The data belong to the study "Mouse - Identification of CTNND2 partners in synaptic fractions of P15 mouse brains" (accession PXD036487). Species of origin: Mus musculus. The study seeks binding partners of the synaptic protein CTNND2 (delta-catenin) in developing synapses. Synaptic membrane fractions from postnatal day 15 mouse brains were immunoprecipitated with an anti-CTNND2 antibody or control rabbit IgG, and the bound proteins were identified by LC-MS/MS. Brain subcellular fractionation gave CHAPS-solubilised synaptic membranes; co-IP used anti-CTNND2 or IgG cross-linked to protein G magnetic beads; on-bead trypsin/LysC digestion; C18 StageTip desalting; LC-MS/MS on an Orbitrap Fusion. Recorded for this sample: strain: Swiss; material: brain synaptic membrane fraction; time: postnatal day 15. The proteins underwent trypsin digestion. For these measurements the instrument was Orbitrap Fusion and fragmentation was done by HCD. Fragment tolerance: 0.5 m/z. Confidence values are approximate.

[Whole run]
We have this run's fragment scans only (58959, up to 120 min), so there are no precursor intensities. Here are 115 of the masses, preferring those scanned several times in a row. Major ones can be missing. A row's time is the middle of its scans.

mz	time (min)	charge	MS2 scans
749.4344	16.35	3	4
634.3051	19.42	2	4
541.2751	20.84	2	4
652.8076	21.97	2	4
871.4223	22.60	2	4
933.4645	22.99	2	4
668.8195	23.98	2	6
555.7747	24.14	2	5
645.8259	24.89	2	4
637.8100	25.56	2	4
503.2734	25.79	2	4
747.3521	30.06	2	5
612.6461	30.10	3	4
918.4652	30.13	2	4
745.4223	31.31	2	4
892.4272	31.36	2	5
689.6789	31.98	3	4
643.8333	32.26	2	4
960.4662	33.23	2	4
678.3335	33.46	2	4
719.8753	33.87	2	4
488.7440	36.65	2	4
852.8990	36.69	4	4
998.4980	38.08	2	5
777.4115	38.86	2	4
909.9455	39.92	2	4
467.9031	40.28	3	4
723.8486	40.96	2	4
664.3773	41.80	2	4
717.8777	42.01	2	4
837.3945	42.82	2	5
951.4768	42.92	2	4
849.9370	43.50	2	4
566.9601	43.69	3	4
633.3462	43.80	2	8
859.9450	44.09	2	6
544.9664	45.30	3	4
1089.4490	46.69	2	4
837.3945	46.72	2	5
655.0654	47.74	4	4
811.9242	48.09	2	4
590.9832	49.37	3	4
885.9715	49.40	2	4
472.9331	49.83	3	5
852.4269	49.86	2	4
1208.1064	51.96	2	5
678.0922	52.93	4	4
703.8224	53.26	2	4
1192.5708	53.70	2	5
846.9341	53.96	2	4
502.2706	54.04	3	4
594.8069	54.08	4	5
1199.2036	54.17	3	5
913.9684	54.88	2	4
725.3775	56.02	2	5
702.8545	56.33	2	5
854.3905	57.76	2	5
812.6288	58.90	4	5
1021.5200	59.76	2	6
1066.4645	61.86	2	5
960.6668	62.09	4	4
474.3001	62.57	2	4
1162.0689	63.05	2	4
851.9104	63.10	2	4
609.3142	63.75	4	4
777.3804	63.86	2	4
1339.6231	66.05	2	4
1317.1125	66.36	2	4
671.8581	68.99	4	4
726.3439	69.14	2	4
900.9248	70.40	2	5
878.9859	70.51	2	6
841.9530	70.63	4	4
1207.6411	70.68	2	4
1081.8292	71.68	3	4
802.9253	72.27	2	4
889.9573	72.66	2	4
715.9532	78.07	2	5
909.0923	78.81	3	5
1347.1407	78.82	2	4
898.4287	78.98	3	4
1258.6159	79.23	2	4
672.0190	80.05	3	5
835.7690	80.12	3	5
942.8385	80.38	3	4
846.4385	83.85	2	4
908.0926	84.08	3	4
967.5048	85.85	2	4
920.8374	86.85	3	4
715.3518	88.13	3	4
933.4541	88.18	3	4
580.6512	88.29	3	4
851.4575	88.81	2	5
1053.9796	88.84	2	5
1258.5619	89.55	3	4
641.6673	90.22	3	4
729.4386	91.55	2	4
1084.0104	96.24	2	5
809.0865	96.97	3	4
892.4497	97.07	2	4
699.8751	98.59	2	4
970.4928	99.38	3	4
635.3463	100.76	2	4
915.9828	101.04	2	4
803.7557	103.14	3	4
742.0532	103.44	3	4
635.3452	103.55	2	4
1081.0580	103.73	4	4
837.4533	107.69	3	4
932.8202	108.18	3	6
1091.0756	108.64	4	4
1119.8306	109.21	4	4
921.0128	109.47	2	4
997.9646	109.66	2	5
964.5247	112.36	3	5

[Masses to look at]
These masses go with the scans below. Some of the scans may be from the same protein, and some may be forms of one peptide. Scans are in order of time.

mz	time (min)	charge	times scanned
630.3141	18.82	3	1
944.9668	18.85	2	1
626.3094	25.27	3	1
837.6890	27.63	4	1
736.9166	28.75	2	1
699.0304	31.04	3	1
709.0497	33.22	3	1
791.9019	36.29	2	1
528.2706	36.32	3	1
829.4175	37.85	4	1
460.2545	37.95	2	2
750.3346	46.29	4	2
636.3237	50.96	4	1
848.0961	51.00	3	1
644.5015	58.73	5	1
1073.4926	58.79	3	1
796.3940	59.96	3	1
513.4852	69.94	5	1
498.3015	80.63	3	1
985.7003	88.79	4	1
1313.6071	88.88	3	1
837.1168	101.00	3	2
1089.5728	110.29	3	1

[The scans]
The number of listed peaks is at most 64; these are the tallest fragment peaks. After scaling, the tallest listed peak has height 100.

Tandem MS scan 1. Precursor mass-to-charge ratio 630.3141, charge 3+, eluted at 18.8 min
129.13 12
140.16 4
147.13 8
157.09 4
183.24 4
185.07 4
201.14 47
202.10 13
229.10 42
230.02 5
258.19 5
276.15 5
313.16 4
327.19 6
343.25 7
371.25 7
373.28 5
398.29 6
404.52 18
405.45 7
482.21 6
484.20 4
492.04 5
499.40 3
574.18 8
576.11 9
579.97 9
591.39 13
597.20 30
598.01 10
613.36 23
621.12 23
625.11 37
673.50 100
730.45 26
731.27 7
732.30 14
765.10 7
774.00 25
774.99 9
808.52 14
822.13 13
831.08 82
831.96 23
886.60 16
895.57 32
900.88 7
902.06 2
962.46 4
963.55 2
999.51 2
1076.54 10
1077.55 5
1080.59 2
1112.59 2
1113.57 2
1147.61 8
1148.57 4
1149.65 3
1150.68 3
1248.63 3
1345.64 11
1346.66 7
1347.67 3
First choice: VENSNPTANTEQTVKEK 0.99
Annotated peaks:
y1 +K: 147.13
y2 +E: 276.15
y6: 732.30
y8 +TE: 962.46
y9 +N: 1076.54
y10 +A: 1147.61
y10 2+: 574.18
y11 +T: 1248.63
y11 2+: 625.11
y12 +P: 1345.64
y12 2+: 673.50
y13 2+ +N: 730.45
y14 2+ +S: 774.00
y15 2+ +N: 831.08
y16 2+ +E: 895.57
b2 +VE: 229.10
b3 +N: 343.25
y1-H2O: 129.13
y2-H2O: 258.19
y15-H2O 2+: 822.13
y16-H2O 2+: 886.60
b8-H2O 2+: 398.29
a2: 201.14
a6: 613.36
y8 isotope: 963.55
y9 isotope: 1077.55
y10 isotope: 1148.57
y12 isotope: 1346.66

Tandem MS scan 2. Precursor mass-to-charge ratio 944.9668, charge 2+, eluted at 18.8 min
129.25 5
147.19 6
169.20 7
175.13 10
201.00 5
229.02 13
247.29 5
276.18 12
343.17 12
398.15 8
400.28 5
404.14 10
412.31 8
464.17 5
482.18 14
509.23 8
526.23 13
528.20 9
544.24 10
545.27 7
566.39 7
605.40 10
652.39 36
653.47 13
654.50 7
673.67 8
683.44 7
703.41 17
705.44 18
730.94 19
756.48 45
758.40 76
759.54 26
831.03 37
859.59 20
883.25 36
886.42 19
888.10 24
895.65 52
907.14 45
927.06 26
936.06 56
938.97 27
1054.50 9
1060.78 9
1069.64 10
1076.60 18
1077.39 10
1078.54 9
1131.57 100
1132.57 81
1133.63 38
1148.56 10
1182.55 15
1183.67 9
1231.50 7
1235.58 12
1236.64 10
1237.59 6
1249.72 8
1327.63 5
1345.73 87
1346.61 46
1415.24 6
Same neutral mass as scan 1, at another charge and at about the same time. Recurring here: that scan's b3, y1, y2, y9, y12, y12 2+, y15 2+ and y16 2+.
First choice: VENSNPTANTEQTVKEK 0.99
Annotated peaks:
y1 +K: 147.19
y2 +E: 276.18
y3 +K: 404.14
y8 2+: 482.18
y9 +N: 1076.60
y12 +PTA: 1345.73
y12 2+: 673.67
y15 2+ +NSN: 831.03
y16 2+ +E: 895.65
b2 +VE: 229.02
b3 +N: 343.17
b5 +SN: 544.24
y1-H2O: 129.25
y11-NH3: 1231.50
y12-H2O: 1327.63
b4-H2O: 412.31
b5-H2O: 526.23
a2: 201.00
prec-H2O 2+: 936.06
y12 isotope: 1346.61

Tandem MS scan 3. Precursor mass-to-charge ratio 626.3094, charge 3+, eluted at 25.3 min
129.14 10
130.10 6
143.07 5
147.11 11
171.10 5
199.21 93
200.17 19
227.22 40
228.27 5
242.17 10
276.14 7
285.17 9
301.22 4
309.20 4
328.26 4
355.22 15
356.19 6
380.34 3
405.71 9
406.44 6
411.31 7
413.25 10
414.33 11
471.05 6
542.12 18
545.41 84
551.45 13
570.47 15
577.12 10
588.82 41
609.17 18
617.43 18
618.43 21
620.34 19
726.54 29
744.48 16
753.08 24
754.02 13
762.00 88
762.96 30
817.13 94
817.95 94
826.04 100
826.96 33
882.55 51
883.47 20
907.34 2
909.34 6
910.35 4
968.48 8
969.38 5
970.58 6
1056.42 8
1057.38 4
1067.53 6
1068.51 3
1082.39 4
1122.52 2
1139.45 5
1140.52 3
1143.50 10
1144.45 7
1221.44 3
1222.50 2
First choice: ILQANGHSFVHMEHEK 0.99
Annotated peaks:
y1 +K: 147.11
y2 +E: 276.14
y3 +H: 413.25
y4 +E: 542.12
y6 2+ +HM: 405.71
y7 +V: 909.34
y8 +F: 1056.42
y9 +S: 1143.50
y12 2+ +NGH: 726.54
y13 2+ +A: 762.00
y14 2+ +Q: 826.04
y15 2+ +L: 882.55
y15 3+: 588.82
b2 +IL: 227.22
b3 +Q: 355.22
b8 2+: 411.31
b9 +F: 968.48
b10 +V: 1067.53
y1-H2O: 129.14
y13-H2O 2+: 753.08
a2: 199.21
prec-H2O 3+: 620.34
y7 isotope: 910.35
b9 isotope: 969.38
y8 isotope: 1057.38
b10 isotope: 1068.51
y9 isotope: 1144.45

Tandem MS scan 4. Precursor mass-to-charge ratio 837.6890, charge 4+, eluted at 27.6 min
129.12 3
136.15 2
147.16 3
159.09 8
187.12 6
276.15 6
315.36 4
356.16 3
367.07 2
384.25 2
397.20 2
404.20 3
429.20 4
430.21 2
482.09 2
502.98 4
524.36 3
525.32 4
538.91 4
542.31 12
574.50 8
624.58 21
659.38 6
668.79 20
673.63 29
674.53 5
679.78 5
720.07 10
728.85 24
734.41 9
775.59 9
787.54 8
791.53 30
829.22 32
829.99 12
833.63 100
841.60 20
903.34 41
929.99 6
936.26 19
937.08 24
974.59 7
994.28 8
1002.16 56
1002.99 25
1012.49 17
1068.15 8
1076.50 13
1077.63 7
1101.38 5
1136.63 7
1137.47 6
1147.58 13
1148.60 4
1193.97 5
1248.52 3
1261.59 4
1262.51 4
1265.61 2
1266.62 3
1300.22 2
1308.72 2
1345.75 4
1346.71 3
Relative to scan 1, this peptide measures about 1458.81 Da heavier. Recurring here: that scan's y1, y2, y9, y11, y12 and y12 2+.
First choice: SVQNLVGKPSHGVRVENSNPTANTEQTVKEK 0.99
Annotated peaks:
y1 +K: 147.16
y2 +E: 276.15
y3 +K: 404.20
y9: 1076.50
y9 2+: 538.91
y11 +TA: 1248.52
y12 +P: 1345.75
y12 2+: 673.63
y23 2+: 1261.59
y23 3+: 841.60
y25 3+ +GK: 903.34
b2 +SV: 187.12
b4 +QN: 429.20
b5 +L: 542.31
b19 2+: 1002.16
b22 2+ +PTA: 1136.63
b25 2+ +NTE: 1308.72
b30 3+: 1068.15
y1-H2O: 129.12
b5-H2O: 524.36
b5-NH3: 525.32
a2: 159.09
y20 3+ or b21 3+: 734.41
y10 or b11: 1147.58
y9 isotope: 1077.63
y12 isotope: 1346.71

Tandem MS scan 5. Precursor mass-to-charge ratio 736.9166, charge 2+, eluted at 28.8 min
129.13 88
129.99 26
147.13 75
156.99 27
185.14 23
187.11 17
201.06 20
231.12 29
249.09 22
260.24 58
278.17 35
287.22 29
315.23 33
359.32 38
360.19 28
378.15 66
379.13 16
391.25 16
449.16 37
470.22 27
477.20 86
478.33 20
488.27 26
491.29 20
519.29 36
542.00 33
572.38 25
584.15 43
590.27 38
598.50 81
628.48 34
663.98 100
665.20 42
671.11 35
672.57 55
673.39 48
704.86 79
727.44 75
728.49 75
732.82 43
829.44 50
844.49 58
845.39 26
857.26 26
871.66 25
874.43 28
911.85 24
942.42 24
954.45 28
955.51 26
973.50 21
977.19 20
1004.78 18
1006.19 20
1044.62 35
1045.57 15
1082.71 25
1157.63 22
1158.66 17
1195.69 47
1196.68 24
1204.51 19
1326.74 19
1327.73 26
First choice: KAVQRLEEQLMK 0.75
Annotated peaks:
y1 +K: 147.13
y2 +M: 278.17
y3 +L: 391.25
y4 +Q: 519.29
b8: 954.45
b9 +Q: 1082.71
b9 2+: 542.00
b10 +L: 1195.69
b10 2+: 598.50
b11 +M: 1326.74
y1-H2O: 129.13
y2-H2O: 260.24
y9-NH3: 1157.63
y11-NH3: 1327.73
b11 2+ or y11-H2O 2+: 663.98
y9-NH3 isotope: 1158.66
b10 isotope: 1196.68

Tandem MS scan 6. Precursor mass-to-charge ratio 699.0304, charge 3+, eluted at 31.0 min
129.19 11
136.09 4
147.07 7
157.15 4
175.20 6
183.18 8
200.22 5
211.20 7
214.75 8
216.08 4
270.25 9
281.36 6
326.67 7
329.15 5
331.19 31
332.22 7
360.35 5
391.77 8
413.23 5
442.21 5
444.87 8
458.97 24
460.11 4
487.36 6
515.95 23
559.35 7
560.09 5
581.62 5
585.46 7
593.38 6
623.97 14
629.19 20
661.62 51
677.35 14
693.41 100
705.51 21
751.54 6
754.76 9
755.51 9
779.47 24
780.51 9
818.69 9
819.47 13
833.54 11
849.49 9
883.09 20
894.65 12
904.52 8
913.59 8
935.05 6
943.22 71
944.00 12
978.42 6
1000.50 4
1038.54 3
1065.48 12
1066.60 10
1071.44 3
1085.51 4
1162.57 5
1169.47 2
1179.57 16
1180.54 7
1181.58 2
First choice: RIPPPFAHNSEYVQQPSK 0.99
Annotated peaks:
y1 +K: 147.07
y3 +PS: 331.19
y7: 849.49
y8 +E: 978.42
y9 +S: 1065.48
y10 +N: 1179.57
y16 2+: 913.59
b2 +RI: 270.25
b5 2+ +PPP: 281.36
b7 +FA: 779.47
b8 2+ +H: 458.97
b9 2+ +N: 515.95
b10 2+ +S: 559.35
b11 2+ +E: 623.97
b12 2+ +Y: 705.51
b13 2+ +V: 754.76
b15 2+ +QQ: 883.09
y2-H2O: 216.08
y4-NH3: 442.21
y10-NH3: 1162.57
y16-H2O 2+: 904.52
a1 or y1-H2O: 129.19
prec-H2O 3+: 693.41
Y immonium: 136.09
b7 isotope: 780.51
y9 isotope: 1066.60
y10 isotope: 1180.54

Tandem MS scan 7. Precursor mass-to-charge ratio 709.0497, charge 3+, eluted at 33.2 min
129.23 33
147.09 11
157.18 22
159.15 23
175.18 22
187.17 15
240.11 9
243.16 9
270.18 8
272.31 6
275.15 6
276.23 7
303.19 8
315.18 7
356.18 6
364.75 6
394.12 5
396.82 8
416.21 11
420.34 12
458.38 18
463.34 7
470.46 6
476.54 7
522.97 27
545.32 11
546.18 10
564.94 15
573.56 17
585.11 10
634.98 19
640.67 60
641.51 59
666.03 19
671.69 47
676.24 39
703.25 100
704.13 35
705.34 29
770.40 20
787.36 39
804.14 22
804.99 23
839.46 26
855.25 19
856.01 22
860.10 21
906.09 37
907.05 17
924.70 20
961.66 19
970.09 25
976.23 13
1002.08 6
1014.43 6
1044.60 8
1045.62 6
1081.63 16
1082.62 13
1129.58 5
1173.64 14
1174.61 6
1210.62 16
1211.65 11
First choice: LRQLEAQLEEKNQELQR 0.99
Annotated peaks:
y1 +R: 175.18
y2 +Q: 303.19
y3 +L: 416.21
y4 +E: 545.32
y6 +NQ: 787.36
y6 2+: 394.12
y7 2+ +K: 458.38
y8 +E: 1044.60
y8 2+: 522.97
y9 +E: 1173.64
y16 3+: 671.69
b2 +LR: 270.18
b5 +QLE: 640.67
b6 2+ +A: 356.18
b7 +Q: 839.46
b7 2+: 420.34
b9 +LE: 1081.63
b10 +E: 1210.62
b16 2+: 976.23
y1-H2O: 157.18
y6-NH3: 770.40
y10-H2O 2+: 634.98
prec-H2O 3+: 703.25
y8 isotope: 1045.62
b9 isotope: 1082.62
y9 isotope: 1174.61
b10 isotope: 1211.65

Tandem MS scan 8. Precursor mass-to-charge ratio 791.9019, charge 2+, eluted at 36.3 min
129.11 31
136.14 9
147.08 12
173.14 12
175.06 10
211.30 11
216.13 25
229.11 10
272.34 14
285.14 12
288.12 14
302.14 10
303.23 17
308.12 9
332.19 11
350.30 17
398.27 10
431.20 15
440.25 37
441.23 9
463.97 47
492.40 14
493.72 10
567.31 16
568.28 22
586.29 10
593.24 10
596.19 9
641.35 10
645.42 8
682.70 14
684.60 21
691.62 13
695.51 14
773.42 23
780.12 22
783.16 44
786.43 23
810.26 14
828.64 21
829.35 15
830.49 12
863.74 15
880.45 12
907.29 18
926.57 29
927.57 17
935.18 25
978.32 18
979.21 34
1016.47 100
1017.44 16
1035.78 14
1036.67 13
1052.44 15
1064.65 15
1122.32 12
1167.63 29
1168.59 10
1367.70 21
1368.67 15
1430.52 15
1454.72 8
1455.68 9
First choice: KSQSIDEIDVGTYK 0.98
Annotated peaks:
y1 +K: 147.08
y5: 567.31
y7 2+ +ID: 398.27
y12: 1367.70
y12 2+: 684.60
y13 +S: 1454.72
b2 +KS: 216.13
b4 +QS: 431.20
b9: 1016.47
y1-H2O: 129.11
b6-H2O: 641.35
prec-H2O 2+: 783.16
Y immonium: 136.14
b9 isotope: 1017.44
y12 isotope: 1368.67
y13 isotope: 1455.68

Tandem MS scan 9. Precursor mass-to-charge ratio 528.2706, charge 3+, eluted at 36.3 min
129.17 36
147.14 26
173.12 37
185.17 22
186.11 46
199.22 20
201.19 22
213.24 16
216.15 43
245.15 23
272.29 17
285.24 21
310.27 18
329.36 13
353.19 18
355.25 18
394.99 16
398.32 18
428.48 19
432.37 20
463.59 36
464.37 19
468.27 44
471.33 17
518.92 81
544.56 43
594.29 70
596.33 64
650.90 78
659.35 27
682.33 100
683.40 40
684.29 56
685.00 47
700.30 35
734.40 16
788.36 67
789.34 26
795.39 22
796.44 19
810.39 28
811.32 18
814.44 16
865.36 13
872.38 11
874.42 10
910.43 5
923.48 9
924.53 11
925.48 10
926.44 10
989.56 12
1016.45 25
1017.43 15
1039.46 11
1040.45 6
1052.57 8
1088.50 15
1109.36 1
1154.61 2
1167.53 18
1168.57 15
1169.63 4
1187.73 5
Same neutral mass as scan 8, in a different charge state and at about the same time. The peaks in common include scan 8's b2, b9, y1, y7 2+ and y12 2+.
First choice: KSQSIDEIDVGTYK 0.99
Annotated peaks:
y1 +K: 147.14
y2 +Y: 310.27
y4 +GT: 468.27
y6 +DV: 682.33
y7 +I: 795.39
y7 2+: 398.32
y8 +E: 924.53
y9 +D: 1039.46
y12 2+ +QSI: 684.29
b2 +KS: 216.15
b6: 659.35
b7 +E: 788.36
b7 2+: 394.99
b9 +ID: 1016.45
y1-H2O: 129.17
b11-H2O: 1154.61
y6 isotope: 683.40
b7 isotope: 789.34
b9 isotope: 1017.43
y9 isotope: 1040.45

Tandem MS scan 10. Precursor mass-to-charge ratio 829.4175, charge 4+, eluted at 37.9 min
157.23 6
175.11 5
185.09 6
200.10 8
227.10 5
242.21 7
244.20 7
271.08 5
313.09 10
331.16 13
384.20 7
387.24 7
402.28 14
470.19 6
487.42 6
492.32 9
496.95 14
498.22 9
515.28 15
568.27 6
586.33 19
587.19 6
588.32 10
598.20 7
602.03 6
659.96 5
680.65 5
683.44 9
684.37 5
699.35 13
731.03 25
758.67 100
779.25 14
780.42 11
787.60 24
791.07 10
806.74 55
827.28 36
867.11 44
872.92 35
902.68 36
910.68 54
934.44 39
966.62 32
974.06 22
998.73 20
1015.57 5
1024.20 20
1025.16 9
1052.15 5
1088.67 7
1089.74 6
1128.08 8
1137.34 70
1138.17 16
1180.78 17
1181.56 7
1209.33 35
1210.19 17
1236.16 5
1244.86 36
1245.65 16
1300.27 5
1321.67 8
First choice: MAQALALQAGSPEDGAPPRGSESTPDSLHKAPK 0.99
Annotated peaks:
y2 +PK: 244.20
y9 2+: 496.95
y17 2+: 902.68
y19 2+ +GA: 966.62
y20 2+ +D: 1024.20
y21 2+ +E: 1088.67
y22 2+ +P: 1137.34
y22 3+: 758.67
y23 3+ +S: 787.60
y24 2+ +G: 1209.33
y24 3+: 806.74
y25 2+ +A: 1244.86
y26 3+ +Q: 872.92
y27 3+ +L: 910.68
y28 3+ +A: 934.44
b3 +MAQ: 331.16
b4 +A: 402.28
b5 +L: 515.28
b6 +A: 586.33
b7 +L: 699.35
b8 +Q: 827.28
y2-NH3: 227.10
y22-H2O 2+: 1128.08
b2-H2O: 185.09
b3-H2O: 313.09
b4-H2O: 384.20
b5-NH3: 498.22
b6-H2O: 568.27
a2: 175.11
y20 3+ or b14-H2O 2+: 683.44
y11 or y23 2+: 1180.78
b6 isotope: 587.19

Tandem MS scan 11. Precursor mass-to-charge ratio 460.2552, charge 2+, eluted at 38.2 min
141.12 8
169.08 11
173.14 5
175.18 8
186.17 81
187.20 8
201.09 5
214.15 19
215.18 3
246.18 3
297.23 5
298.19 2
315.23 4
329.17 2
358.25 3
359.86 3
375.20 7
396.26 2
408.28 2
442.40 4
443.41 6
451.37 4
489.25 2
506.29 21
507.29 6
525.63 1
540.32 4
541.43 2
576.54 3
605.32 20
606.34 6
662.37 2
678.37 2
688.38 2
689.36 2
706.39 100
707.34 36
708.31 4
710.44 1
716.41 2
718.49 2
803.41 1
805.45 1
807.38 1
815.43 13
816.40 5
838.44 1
First choice: NVTVMSLR 0.99
Annotated peaks:
y1 +R: 175.18
y3 +SL: 375.20
y4 +M: 506.29
y5 +V: 605.32
y6 +T: 706.39
b2 +NV: 214.15
b3 +T: 315.23
y3-NH3: 358.25
y4-NH3: 489.25
y6-H2O: 688.38
b3-H2O: 297.23
b4-H2O: 396.26
a2: 186.17
prec-H2O 2+: 451.37
y4 isotope: 507.29
y5 isotope: 606.34
y6 isotope: 707.34

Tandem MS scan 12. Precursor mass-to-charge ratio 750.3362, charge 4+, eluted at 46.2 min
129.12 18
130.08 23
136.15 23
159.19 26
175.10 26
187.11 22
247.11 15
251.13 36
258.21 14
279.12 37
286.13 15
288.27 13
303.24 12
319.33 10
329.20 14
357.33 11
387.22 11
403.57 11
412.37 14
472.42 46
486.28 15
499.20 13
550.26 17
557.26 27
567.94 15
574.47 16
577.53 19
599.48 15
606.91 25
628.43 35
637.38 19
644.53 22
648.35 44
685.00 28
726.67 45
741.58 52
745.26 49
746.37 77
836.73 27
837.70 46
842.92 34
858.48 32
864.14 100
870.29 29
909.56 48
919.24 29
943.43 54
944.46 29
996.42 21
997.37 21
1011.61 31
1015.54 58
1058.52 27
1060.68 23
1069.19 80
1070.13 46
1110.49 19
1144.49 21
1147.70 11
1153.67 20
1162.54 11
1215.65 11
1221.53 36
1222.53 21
First choice: unassigned

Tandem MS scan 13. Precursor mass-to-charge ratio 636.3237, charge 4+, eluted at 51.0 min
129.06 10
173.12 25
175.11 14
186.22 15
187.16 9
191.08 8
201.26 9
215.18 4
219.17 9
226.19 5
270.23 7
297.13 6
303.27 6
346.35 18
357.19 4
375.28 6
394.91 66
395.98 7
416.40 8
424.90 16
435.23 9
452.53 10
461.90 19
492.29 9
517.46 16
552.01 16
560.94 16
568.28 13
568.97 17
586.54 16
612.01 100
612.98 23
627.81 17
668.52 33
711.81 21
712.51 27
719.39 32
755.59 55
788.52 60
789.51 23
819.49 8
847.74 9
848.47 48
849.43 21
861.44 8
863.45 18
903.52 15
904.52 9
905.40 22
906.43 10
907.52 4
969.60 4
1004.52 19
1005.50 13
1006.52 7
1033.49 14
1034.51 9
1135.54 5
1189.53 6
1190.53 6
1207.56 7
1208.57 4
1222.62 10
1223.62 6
First choice: ATYRGGLEGQSSISMTDPQFLKR 0.99
Annotated peaks:
y1 +R: 175.11
y2 +K: 303.27
y3 +L: 416.40
y5 2+ +QF: 346.35
y6 +P: 788.52
y6 2+: 394.91
y7 +D: 903.52
y8 +T: 1004.52
y9 +M: 1135.54
y9 2+: 568.28
y10 +S: 1222.62
y10 2+: 612.01
y11 2+ +I: 668.52
y12 2+ +S: 711.81
y13 2+ +S: 755.59
y14 2+ +Q: 819.49
b2 +AT: 173.12
b4 +YR: 492.29
b7 +GGL: 719.39
b8 +E: 848.47
b8 2+: 424.90
b9 +G: 905.40
b10 +Q: 1033.49
b10 2+: 517.46
b11 2+ +S: 560.94
b12 +S: 1207.56
b11-H2O 2+: 552.01
b12-H2O: 1189.53
y6 isotope: 789.51
b8 isotope: 849.43
y7 isotope: 904.52
b9 isotope: 906.43
y8 isotope: 1005.50
b10 isotope: 1034.51
b12 isotope: 1208.57
y10 isotope: 1223.62

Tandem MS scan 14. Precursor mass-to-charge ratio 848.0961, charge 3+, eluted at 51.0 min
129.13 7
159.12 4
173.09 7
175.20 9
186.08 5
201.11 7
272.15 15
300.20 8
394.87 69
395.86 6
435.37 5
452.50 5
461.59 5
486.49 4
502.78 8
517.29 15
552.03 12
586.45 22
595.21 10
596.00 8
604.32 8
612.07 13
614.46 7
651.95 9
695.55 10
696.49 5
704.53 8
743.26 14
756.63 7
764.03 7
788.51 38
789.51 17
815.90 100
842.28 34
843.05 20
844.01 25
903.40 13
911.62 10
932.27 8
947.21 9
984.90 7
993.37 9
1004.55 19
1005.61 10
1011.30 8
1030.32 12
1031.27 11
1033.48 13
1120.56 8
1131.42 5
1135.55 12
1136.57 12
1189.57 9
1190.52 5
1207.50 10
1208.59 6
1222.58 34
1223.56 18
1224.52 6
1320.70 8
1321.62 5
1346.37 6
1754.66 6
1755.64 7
The same neutral mass as scan 13, at another charge and at about the same time. Shared peaks include scan 13's y1, y6, y6 2+, y7, y8, y9, y10 and y10 2+.
First choice: ATYRGGLEGQSSISMTDPQFLKR 0.90
Annotated peaks:
y1 +R: 175.20
y6: 788.51
y6 2+: 394.87
y7 +D: 903.40
y7 2+: 452.50
y8 +T: 1004.55
y8 2+: 502.78
y9 +M: 1135.55
y10 +S: 1222.58
y10 2+: 612.07
b2 +AT: 173.09
b10: 1033.48
b10 2+: 517.29
b12 +SS: 1207.50
b12 2+: 604.32
b13 +I: 1320.70
b14 2+ +S: 704.53
b17 +MTD: 1754.66
b12-H2O: 1189.57
b12-H2O 2+: 595.21
b13-H2O 2+: 651.95
b14-H2O 2+: 695.55
b11 or b21 2+: 1120.56
prec-H2O 3+: 842.28
y6 isotope: 789.51
y8 isotope: 1005.61
b12 isotope: 1208.59
y10 isotope: 1223.56
b13 isotope: 1321.62
b17 isotope: 1755.64

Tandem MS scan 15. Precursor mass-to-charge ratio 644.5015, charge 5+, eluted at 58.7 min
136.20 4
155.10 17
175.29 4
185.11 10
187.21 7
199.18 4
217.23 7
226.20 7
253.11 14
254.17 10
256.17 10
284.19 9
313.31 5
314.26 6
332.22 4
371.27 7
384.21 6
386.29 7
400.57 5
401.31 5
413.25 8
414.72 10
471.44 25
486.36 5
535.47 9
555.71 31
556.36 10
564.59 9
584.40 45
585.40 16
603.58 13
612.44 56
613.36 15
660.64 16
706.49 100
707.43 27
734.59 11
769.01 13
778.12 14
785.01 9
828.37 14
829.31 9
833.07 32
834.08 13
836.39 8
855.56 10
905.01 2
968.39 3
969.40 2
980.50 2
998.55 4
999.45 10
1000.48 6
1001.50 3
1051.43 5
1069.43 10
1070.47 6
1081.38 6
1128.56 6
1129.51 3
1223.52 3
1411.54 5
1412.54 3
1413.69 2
First choice: DHMKEPTETPGPFSPGVPWEYHDPTPNR 0.99
Annotated peaks:
y1 +R: 175.29
y3 +PN: 386.29
y5 +PT: 584.40
y7 +HD: 836.39
y8 +Y: 999.45
y9 +E: 1128.56
y11 +PW: 1411.54
y11 2+: 706.49
y14 2+ +PGV: 833.07
y14 3+: 555.71
y17 2+ +PFS: 998.55
b2 +DH: 253.11
b3 +M: 384.21
b8: 968.39
b9 +T: 1069.43
b9 2+: 535.47
b11 +PG: 1223.52
b11 2+: 612.44
b13 2+ +PF: 734.59
b14 2+ +S: 778.12
b9-H2O: 1051.43
b14-H2O 2+: 769.01
Y immonium: 136.20
y5 isotope: 585.40
b8 isotope: 969.40
y8 isotope: 1000.48
b9 isotope: 1070.47
y9 isotope: 1129.51
y11 isotope: 1412.54

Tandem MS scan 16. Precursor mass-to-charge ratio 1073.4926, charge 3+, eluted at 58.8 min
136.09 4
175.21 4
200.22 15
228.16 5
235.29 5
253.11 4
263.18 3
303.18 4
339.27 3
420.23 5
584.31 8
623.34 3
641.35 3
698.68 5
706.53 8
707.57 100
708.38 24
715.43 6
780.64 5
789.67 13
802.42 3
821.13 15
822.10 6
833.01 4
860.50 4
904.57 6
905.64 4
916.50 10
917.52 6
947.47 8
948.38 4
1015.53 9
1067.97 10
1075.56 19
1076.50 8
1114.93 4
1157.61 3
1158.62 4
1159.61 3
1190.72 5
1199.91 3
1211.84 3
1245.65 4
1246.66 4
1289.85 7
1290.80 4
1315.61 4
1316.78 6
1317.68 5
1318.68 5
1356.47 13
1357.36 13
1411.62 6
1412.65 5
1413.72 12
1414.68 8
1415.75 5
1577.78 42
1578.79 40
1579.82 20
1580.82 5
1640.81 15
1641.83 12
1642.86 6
The same neutral mass as scan 15, at another charge and at about the same time. The peaks in common include scan 15's b2, y1, y5, y11, y11 2+ and y14 2+.
First choice: DHMKEPTETPGPFSPGVPWEYHDPTPNR 0.90
Annotated peaks:
y1 +R: 175.21
y5: 584.31
y11: 1411.62
y11 2+: 706.53
y14 2+ +PGV: 833.01
y19 2+: 1075.56
y21 2+ +ET: 1190.72
y23 2+ +PT: 1289.85
b2 +DH: 253.11
b5 +MKE: 641.35
b7 2+ +PT: 420.23
b17 2+: 904.57
b27 3+: 1015.53
b5-H2O: 623.34
Y immonium: 136.09
y11 isotope: 1412.65

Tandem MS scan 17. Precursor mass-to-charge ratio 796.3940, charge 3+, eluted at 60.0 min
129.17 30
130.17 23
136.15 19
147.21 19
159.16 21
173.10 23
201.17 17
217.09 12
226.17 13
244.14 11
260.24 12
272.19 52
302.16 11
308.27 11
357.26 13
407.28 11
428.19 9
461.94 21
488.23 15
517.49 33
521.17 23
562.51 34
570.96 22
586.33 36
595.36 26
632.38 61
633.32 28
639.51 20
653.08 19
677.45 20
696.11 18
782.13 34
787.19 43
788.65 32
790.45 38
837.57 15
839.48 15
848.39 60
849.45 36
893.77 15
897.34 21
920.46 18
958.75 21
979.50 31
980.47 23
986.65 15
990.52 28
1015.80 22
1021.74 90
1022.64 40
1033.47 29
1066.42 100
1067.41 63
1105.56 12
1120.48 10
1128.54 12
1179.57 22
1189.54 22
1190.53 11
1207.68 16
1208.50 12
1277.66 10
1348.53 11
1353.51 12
First choice: ATYRGGLEGQSSISMTDPQFLK as its M+1 isotope 0.98
Annotated peaks:
y1 +K: 147.21
y2 +L: 260.24
y3 +F: 407.28
y5 +PQ: 632.38
y8 +MTD: 979.50
y9 +S: 1066.42
y10 +I: 1179.57
y12 +SS: 1353.51
y12 2+: 677.45
b2 +AT: 173.10
b10: 1033.47
b10 2+: 517.49
b12 +SS: 1207.68
b19 2+: 990.52
y1-H2O: 129.17
b12-H2O: 1189.54
b12-H2O 2+: 595.36
y7 or b8: 848.39
b11 or b21 2+: 1120.48
Y immonium: 136.15
y5 isotope: 633.32
y8 isotope: 980.47
y9 isotope: 1067.41
b12-H2O isotope: 1190.53
b12 isotope: 1208.50

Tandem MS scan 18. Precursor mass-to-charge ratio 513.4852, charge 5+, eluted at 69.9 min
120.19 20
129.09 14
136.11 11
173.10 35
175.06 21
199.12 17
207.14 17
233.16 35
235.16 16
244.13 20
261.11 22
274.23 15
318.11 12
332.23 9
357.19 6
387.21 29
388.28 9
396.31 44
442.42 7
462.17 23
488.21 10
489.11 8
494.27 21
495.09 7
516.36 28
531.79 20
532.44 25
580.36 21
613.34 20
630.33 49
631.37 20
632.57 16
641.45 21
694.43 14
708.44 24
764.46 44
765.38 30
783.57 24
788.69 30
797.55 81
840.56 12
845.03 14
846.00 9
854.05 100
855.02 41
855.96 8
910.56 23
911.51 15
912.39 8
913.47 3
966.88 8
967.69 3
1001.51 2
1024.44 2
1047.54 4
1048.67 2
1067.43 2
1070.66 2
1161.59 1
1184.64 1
First choice: KKDLFQDLMADVVFGVPSVIVSR 0.40
Annotated peaks:
y1 +R: 175.06
y11 2+: 580.36
y12 2+ +V: 630.33
y15 2+ +MAD: 788.69
y16 2+ +L: 845.03
y18 2+ +QD: 966.88
b2 2+ +KK: 129.09
b22 3+: 797.55
y2-H2O: 244.13
F immonium: 120.19

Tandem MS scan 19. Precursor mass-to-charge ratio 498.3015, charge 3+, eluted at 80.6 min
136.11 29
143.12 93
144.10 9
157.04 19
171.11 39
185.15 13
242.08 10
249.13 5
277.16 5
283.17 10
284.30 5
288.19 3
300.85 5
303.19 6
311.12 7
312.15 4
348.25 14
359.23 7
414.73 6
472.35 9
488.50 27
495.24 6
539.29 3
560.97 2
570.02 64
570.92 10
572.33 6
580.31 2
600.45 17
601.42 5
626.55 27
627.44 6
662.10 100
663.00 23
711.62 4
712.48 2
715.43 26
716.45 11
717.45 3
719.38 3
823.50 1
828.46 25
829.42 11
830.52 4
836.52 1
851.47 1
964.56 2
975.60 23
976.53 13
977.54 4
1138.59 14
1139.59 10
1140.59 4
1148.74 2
First choice: AVALYFIDKLALR 0.99
Annotated peaks:
y2 +LR: 288.19
y3 +A: 359.23
y4 +L: 472.35
y5 +K: 600.45
y5 2+: 300.85
y6 +D: 715.43
y7 +I: 828.46
y7 2+: 414.73
y8 +F: 975.60
y8 2+: 488.50
y9 +Y: 1138.59
y9 2+: 570.02
y10 2+ +L: 626.55
y11 2+ +A: 662.10
y12 2+ +V: 711.62
b2 +AV: 171.11
b3 +A: 242.08
y1-H2O: 157.04
y9-H2O 2+: 560.97
a2: 143.12
Y immonium: 136.11
y5 isotope: 601.42
y6 isotope: 716.45
y7 isotope: 829.42
y8 isotope: 976.53
y9 isotope: 1139.59

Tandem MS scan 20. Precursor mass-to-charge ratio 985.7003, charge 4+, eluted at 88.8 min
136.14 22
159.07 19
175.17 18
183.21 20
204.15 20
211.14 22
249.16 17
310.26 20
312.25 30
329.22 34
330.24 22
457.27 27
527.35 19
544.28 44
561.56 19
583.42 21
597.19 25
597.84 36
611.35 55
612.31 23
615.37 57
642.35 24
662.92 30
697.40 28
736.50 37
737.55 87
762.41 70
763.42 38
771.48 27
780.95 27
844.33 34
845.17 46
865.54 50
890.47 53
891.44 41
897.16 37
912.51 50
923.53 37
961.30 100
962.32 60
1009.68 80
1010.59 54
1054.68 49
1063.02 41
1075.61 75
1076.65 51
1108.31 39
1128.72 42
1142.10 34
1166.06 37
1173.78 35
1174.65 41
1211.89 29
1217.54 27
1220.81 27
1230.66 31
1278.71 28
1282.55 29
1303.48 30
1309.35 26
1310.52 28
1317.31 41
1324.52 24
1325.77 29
First choice: AYRGYPPMEQMFSFSQPSVNEDAMVNAQFASQGPR as its M+2 isotope 0.95
Annotated peaks:
y1 +R: 175.17
y3 +GP: 329.22
y4 +Q: 457.27
y5 +S: 544.28
y6 +A: 615.37
y7 +F: 762.41
y8 +Q: 890.47
y10 +NA: 1075.61
y11 +V: 1174.65
b5: 611.35
b11: 1324.52
b11 2+: 662.92
b12 2+ +F: 736.50
b15 2+ +SFS: 897.16
b23 2+: 1317.31
y5-NH3: 527.35
a5: 583.42
y18 2+ or b16 2+: 961.30
y19 2+ or b17 2+: 1009.68
Y immonium: 136.14
b5 isotope: 612.31
y7 isotope: 763.42
y10 isotope: 1076.65

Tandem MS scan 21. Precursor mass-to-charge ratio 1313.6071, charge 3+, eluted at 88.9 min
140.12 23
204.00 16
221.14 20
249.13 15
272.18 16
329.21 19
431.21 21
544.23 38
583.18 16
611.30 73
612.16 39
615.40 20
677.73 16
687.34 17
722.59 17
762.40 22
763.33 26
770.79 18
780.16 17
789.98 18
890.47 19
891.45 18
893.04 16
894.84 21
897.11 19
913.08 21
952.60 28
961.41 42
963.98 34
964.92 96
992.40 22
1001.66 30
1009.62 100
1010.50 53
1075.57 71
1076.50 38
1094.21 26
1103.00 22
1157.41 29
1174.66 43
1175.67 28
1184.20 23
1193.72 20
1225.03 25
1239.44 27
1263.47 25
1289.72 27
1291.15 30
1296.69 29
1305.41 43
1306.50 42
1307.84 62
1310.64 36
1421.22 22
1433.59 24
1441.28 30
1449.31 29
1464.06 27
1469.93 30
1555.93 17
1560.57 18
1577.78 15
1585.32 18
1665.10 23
First choice: AYRGYPPMEQMFSFSQPSVNEDAMVNAQFASQGPR as its M+1 isotope 0.80
Annotated peaks:
y2 +PR: 272.18
y3 +G: 329.21
y5 +SQ: 544.23
y6 +A: 615.40
y7 +F: 762.40
y8 +Q: 890.47
y9 +A: 961.41
y10 +N: 1075.57
y11 +V: 1174.66
y12 +M: 1305.41
y24 2+: 1307.84
y34 3+: 1289.72
b5: 611.30
b10: 1193.72
b13 2+ +MFS: 780.16
b15 2+ +FS: 897.11
b19 2+: 1103.00
y23-H2O 2+: 1225.03
b4-NH3: 431.21
a5: 583.18
y19 2+ or b17 2+: 1009.62
b5 isotope: 612.16
y10 isotope: 1076.50
y11 isotope: 1175.67
y12 isotope: 1306.50

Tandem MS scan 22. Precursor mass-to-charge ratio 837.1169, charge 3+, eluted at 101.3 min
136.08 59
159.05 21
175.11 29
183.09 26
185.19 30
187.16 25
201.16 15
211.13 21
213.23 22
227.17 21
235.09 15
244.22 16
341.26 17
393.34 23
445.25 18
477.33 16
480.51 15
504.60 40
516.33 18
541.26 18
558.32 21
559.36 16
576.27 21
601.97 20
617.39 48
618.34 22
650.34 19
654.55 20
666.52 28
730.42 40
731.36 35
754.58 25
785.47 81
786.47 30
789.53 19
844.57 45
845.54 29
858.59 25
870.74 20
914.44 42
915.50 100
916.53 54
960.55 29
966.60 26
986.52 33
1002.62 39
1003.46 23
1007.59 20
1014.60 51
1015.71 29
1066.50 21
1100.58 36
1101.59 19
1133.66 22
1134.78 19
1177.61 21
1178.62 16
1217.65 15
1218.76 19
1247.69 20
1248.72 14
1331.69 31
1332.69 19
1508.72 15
First choice: not identified

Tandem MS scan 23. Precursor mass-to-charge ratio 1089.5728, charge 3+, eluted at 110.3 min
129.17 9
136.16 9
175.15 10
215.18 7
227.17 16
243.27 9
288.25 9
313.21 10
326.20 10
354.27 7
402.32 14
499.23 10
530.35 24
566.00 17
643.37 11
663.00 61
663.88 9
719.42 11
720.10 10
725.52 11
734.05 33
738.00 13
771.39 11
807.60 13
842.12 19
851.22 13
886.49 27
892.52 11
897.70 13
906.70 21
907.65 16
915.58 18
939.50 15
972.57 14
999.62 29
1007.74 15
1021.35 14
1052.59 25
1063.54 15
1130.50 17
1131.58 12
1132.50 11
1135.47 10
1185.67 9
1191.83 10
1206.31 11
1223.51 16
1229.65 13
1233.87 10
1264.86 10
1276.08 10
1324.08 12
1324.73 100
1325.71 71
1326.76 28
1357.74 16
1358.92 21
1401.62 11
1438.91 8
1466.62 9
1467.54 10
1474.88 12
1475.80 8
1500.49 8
First choice: LAQLERLDLGNNEFSELPEVLDQIQNLR 0.99
Annotated peaks:
y1 +R: 175.15
y2 +L: 288.25
y3 +N: 402.32
y4 +Q: 530.35
y5 +I: 643.37
y6 +Q: 771.39
y7 +D: 886.49
y8 +L: 999.62
y11 +PEV: 1324.73
y11 2+: 663.00
y12 2+ +L: 719.42
b3 +LAQ: 313.21
b8: 939.50
b9 +L: 1052.59
b13 2+: 734.05
b14 2+ +F: 807.60
b15 2+ +S: 851.22
b16 2+ +E: 915.58
b15-H2O 2+: 842.12
b16-H2O 2+: 906.70
y11 isotope: 1325.71

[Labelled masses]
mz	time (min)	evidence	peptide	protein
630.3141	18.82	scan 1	VENSNPTANTEQTVKEK	Lrrc7
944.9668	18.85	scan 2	VENSNPTANTEQTVKEK	Lrrc7
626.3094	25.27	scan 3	ILQANGHSFVHMEHEK	Lrrc7
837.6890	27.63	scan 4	SVQNLVGKPSHGVRVENSNPTANTEQTVKEK	Lrrc7
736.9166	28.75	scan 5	KAVQRLEEQLMK (uncertain)	Top1, if the peptide is right
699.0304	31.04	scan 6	RIPPPFAHNSEYVQQPSK	Lrrc7
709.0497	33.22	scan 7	LRQLEAQLEEKNQELQR	Ppfia3
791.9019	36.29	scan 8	KSQSIDEIDVGTYK	Lrrc7
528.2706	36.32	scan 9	KSQSIDEIDVGTYK	Lrrc7
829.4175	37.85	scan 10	MAQALALQAGSPEDGAPPRGSESTPDSLHKAPK	Ppfia3
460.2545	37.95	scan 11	NVTVMSLR	Lrrc7
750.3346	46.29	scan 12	unknown	-
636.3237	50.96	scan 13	ATYRGGLEGQSSISMTDPQFLKR	Lrrc7
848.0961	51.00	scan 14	ATYRGGLEGQSSISMTDPQFLKR	Lrrc7
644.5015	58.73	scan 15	DHMKEPTETPGPFSPGVPWEYHDPTPNR	Lrrc7
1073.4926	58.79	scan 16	DHMKEPTETPGPFSPGVPWEYHDPTPNR	Lrrc7
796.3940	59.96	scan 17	ATYRGGLEGQSSISMTDPQFLK as its M+1 isotope	Lrrc7
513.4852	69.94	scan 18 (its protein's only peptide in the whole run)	KKDLFQDLMADVVFGVPSVIVSR (only a guess)	Ces1d, if the peptide is right (rests on one peptide)
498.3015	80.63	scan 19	AVALYFIDKLALR	Top1 (or a close relative)
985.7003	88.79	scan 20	AYRGYPPMEQMFSFSQPSVNEDAMVNAQFASQGPR as its M+2 isotope	Lrrc7
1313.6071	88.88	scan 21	AYRGYPPMEQMFSFSQPSVNEDAMVNAQFASQGPR as its M+1 isotope (uncertain)	Lrrc7, if the peptide is right
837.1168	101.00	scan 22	unknown	-
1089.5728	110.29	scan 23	LAQLERLDLGNNEFSELPEVLDQIQNLR	Lrrc7

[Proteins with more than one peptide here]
- Scans 1, 2, 3, 4, 6, 8, 9, 11, 13, 14, 15, 16, 17, 20 and 23: 11 peptides of Leucine-rich repeat-containing protein 7 (Lrrc7, Q80TE7). These scans cover residues 183-210, 346-353, 582-612, 876-903, 946-959, 1047-1064, 1075-1109, 1146-1168 and 1453-1468 of its 1490 residues. Scan 21 may belong here too.
- Scans 7 and 10: 2 peptides of Liprin-alpha-3 (Ppfia3, P60469). These scans cover residues 399-415 and 727-759 of its 1194 residues.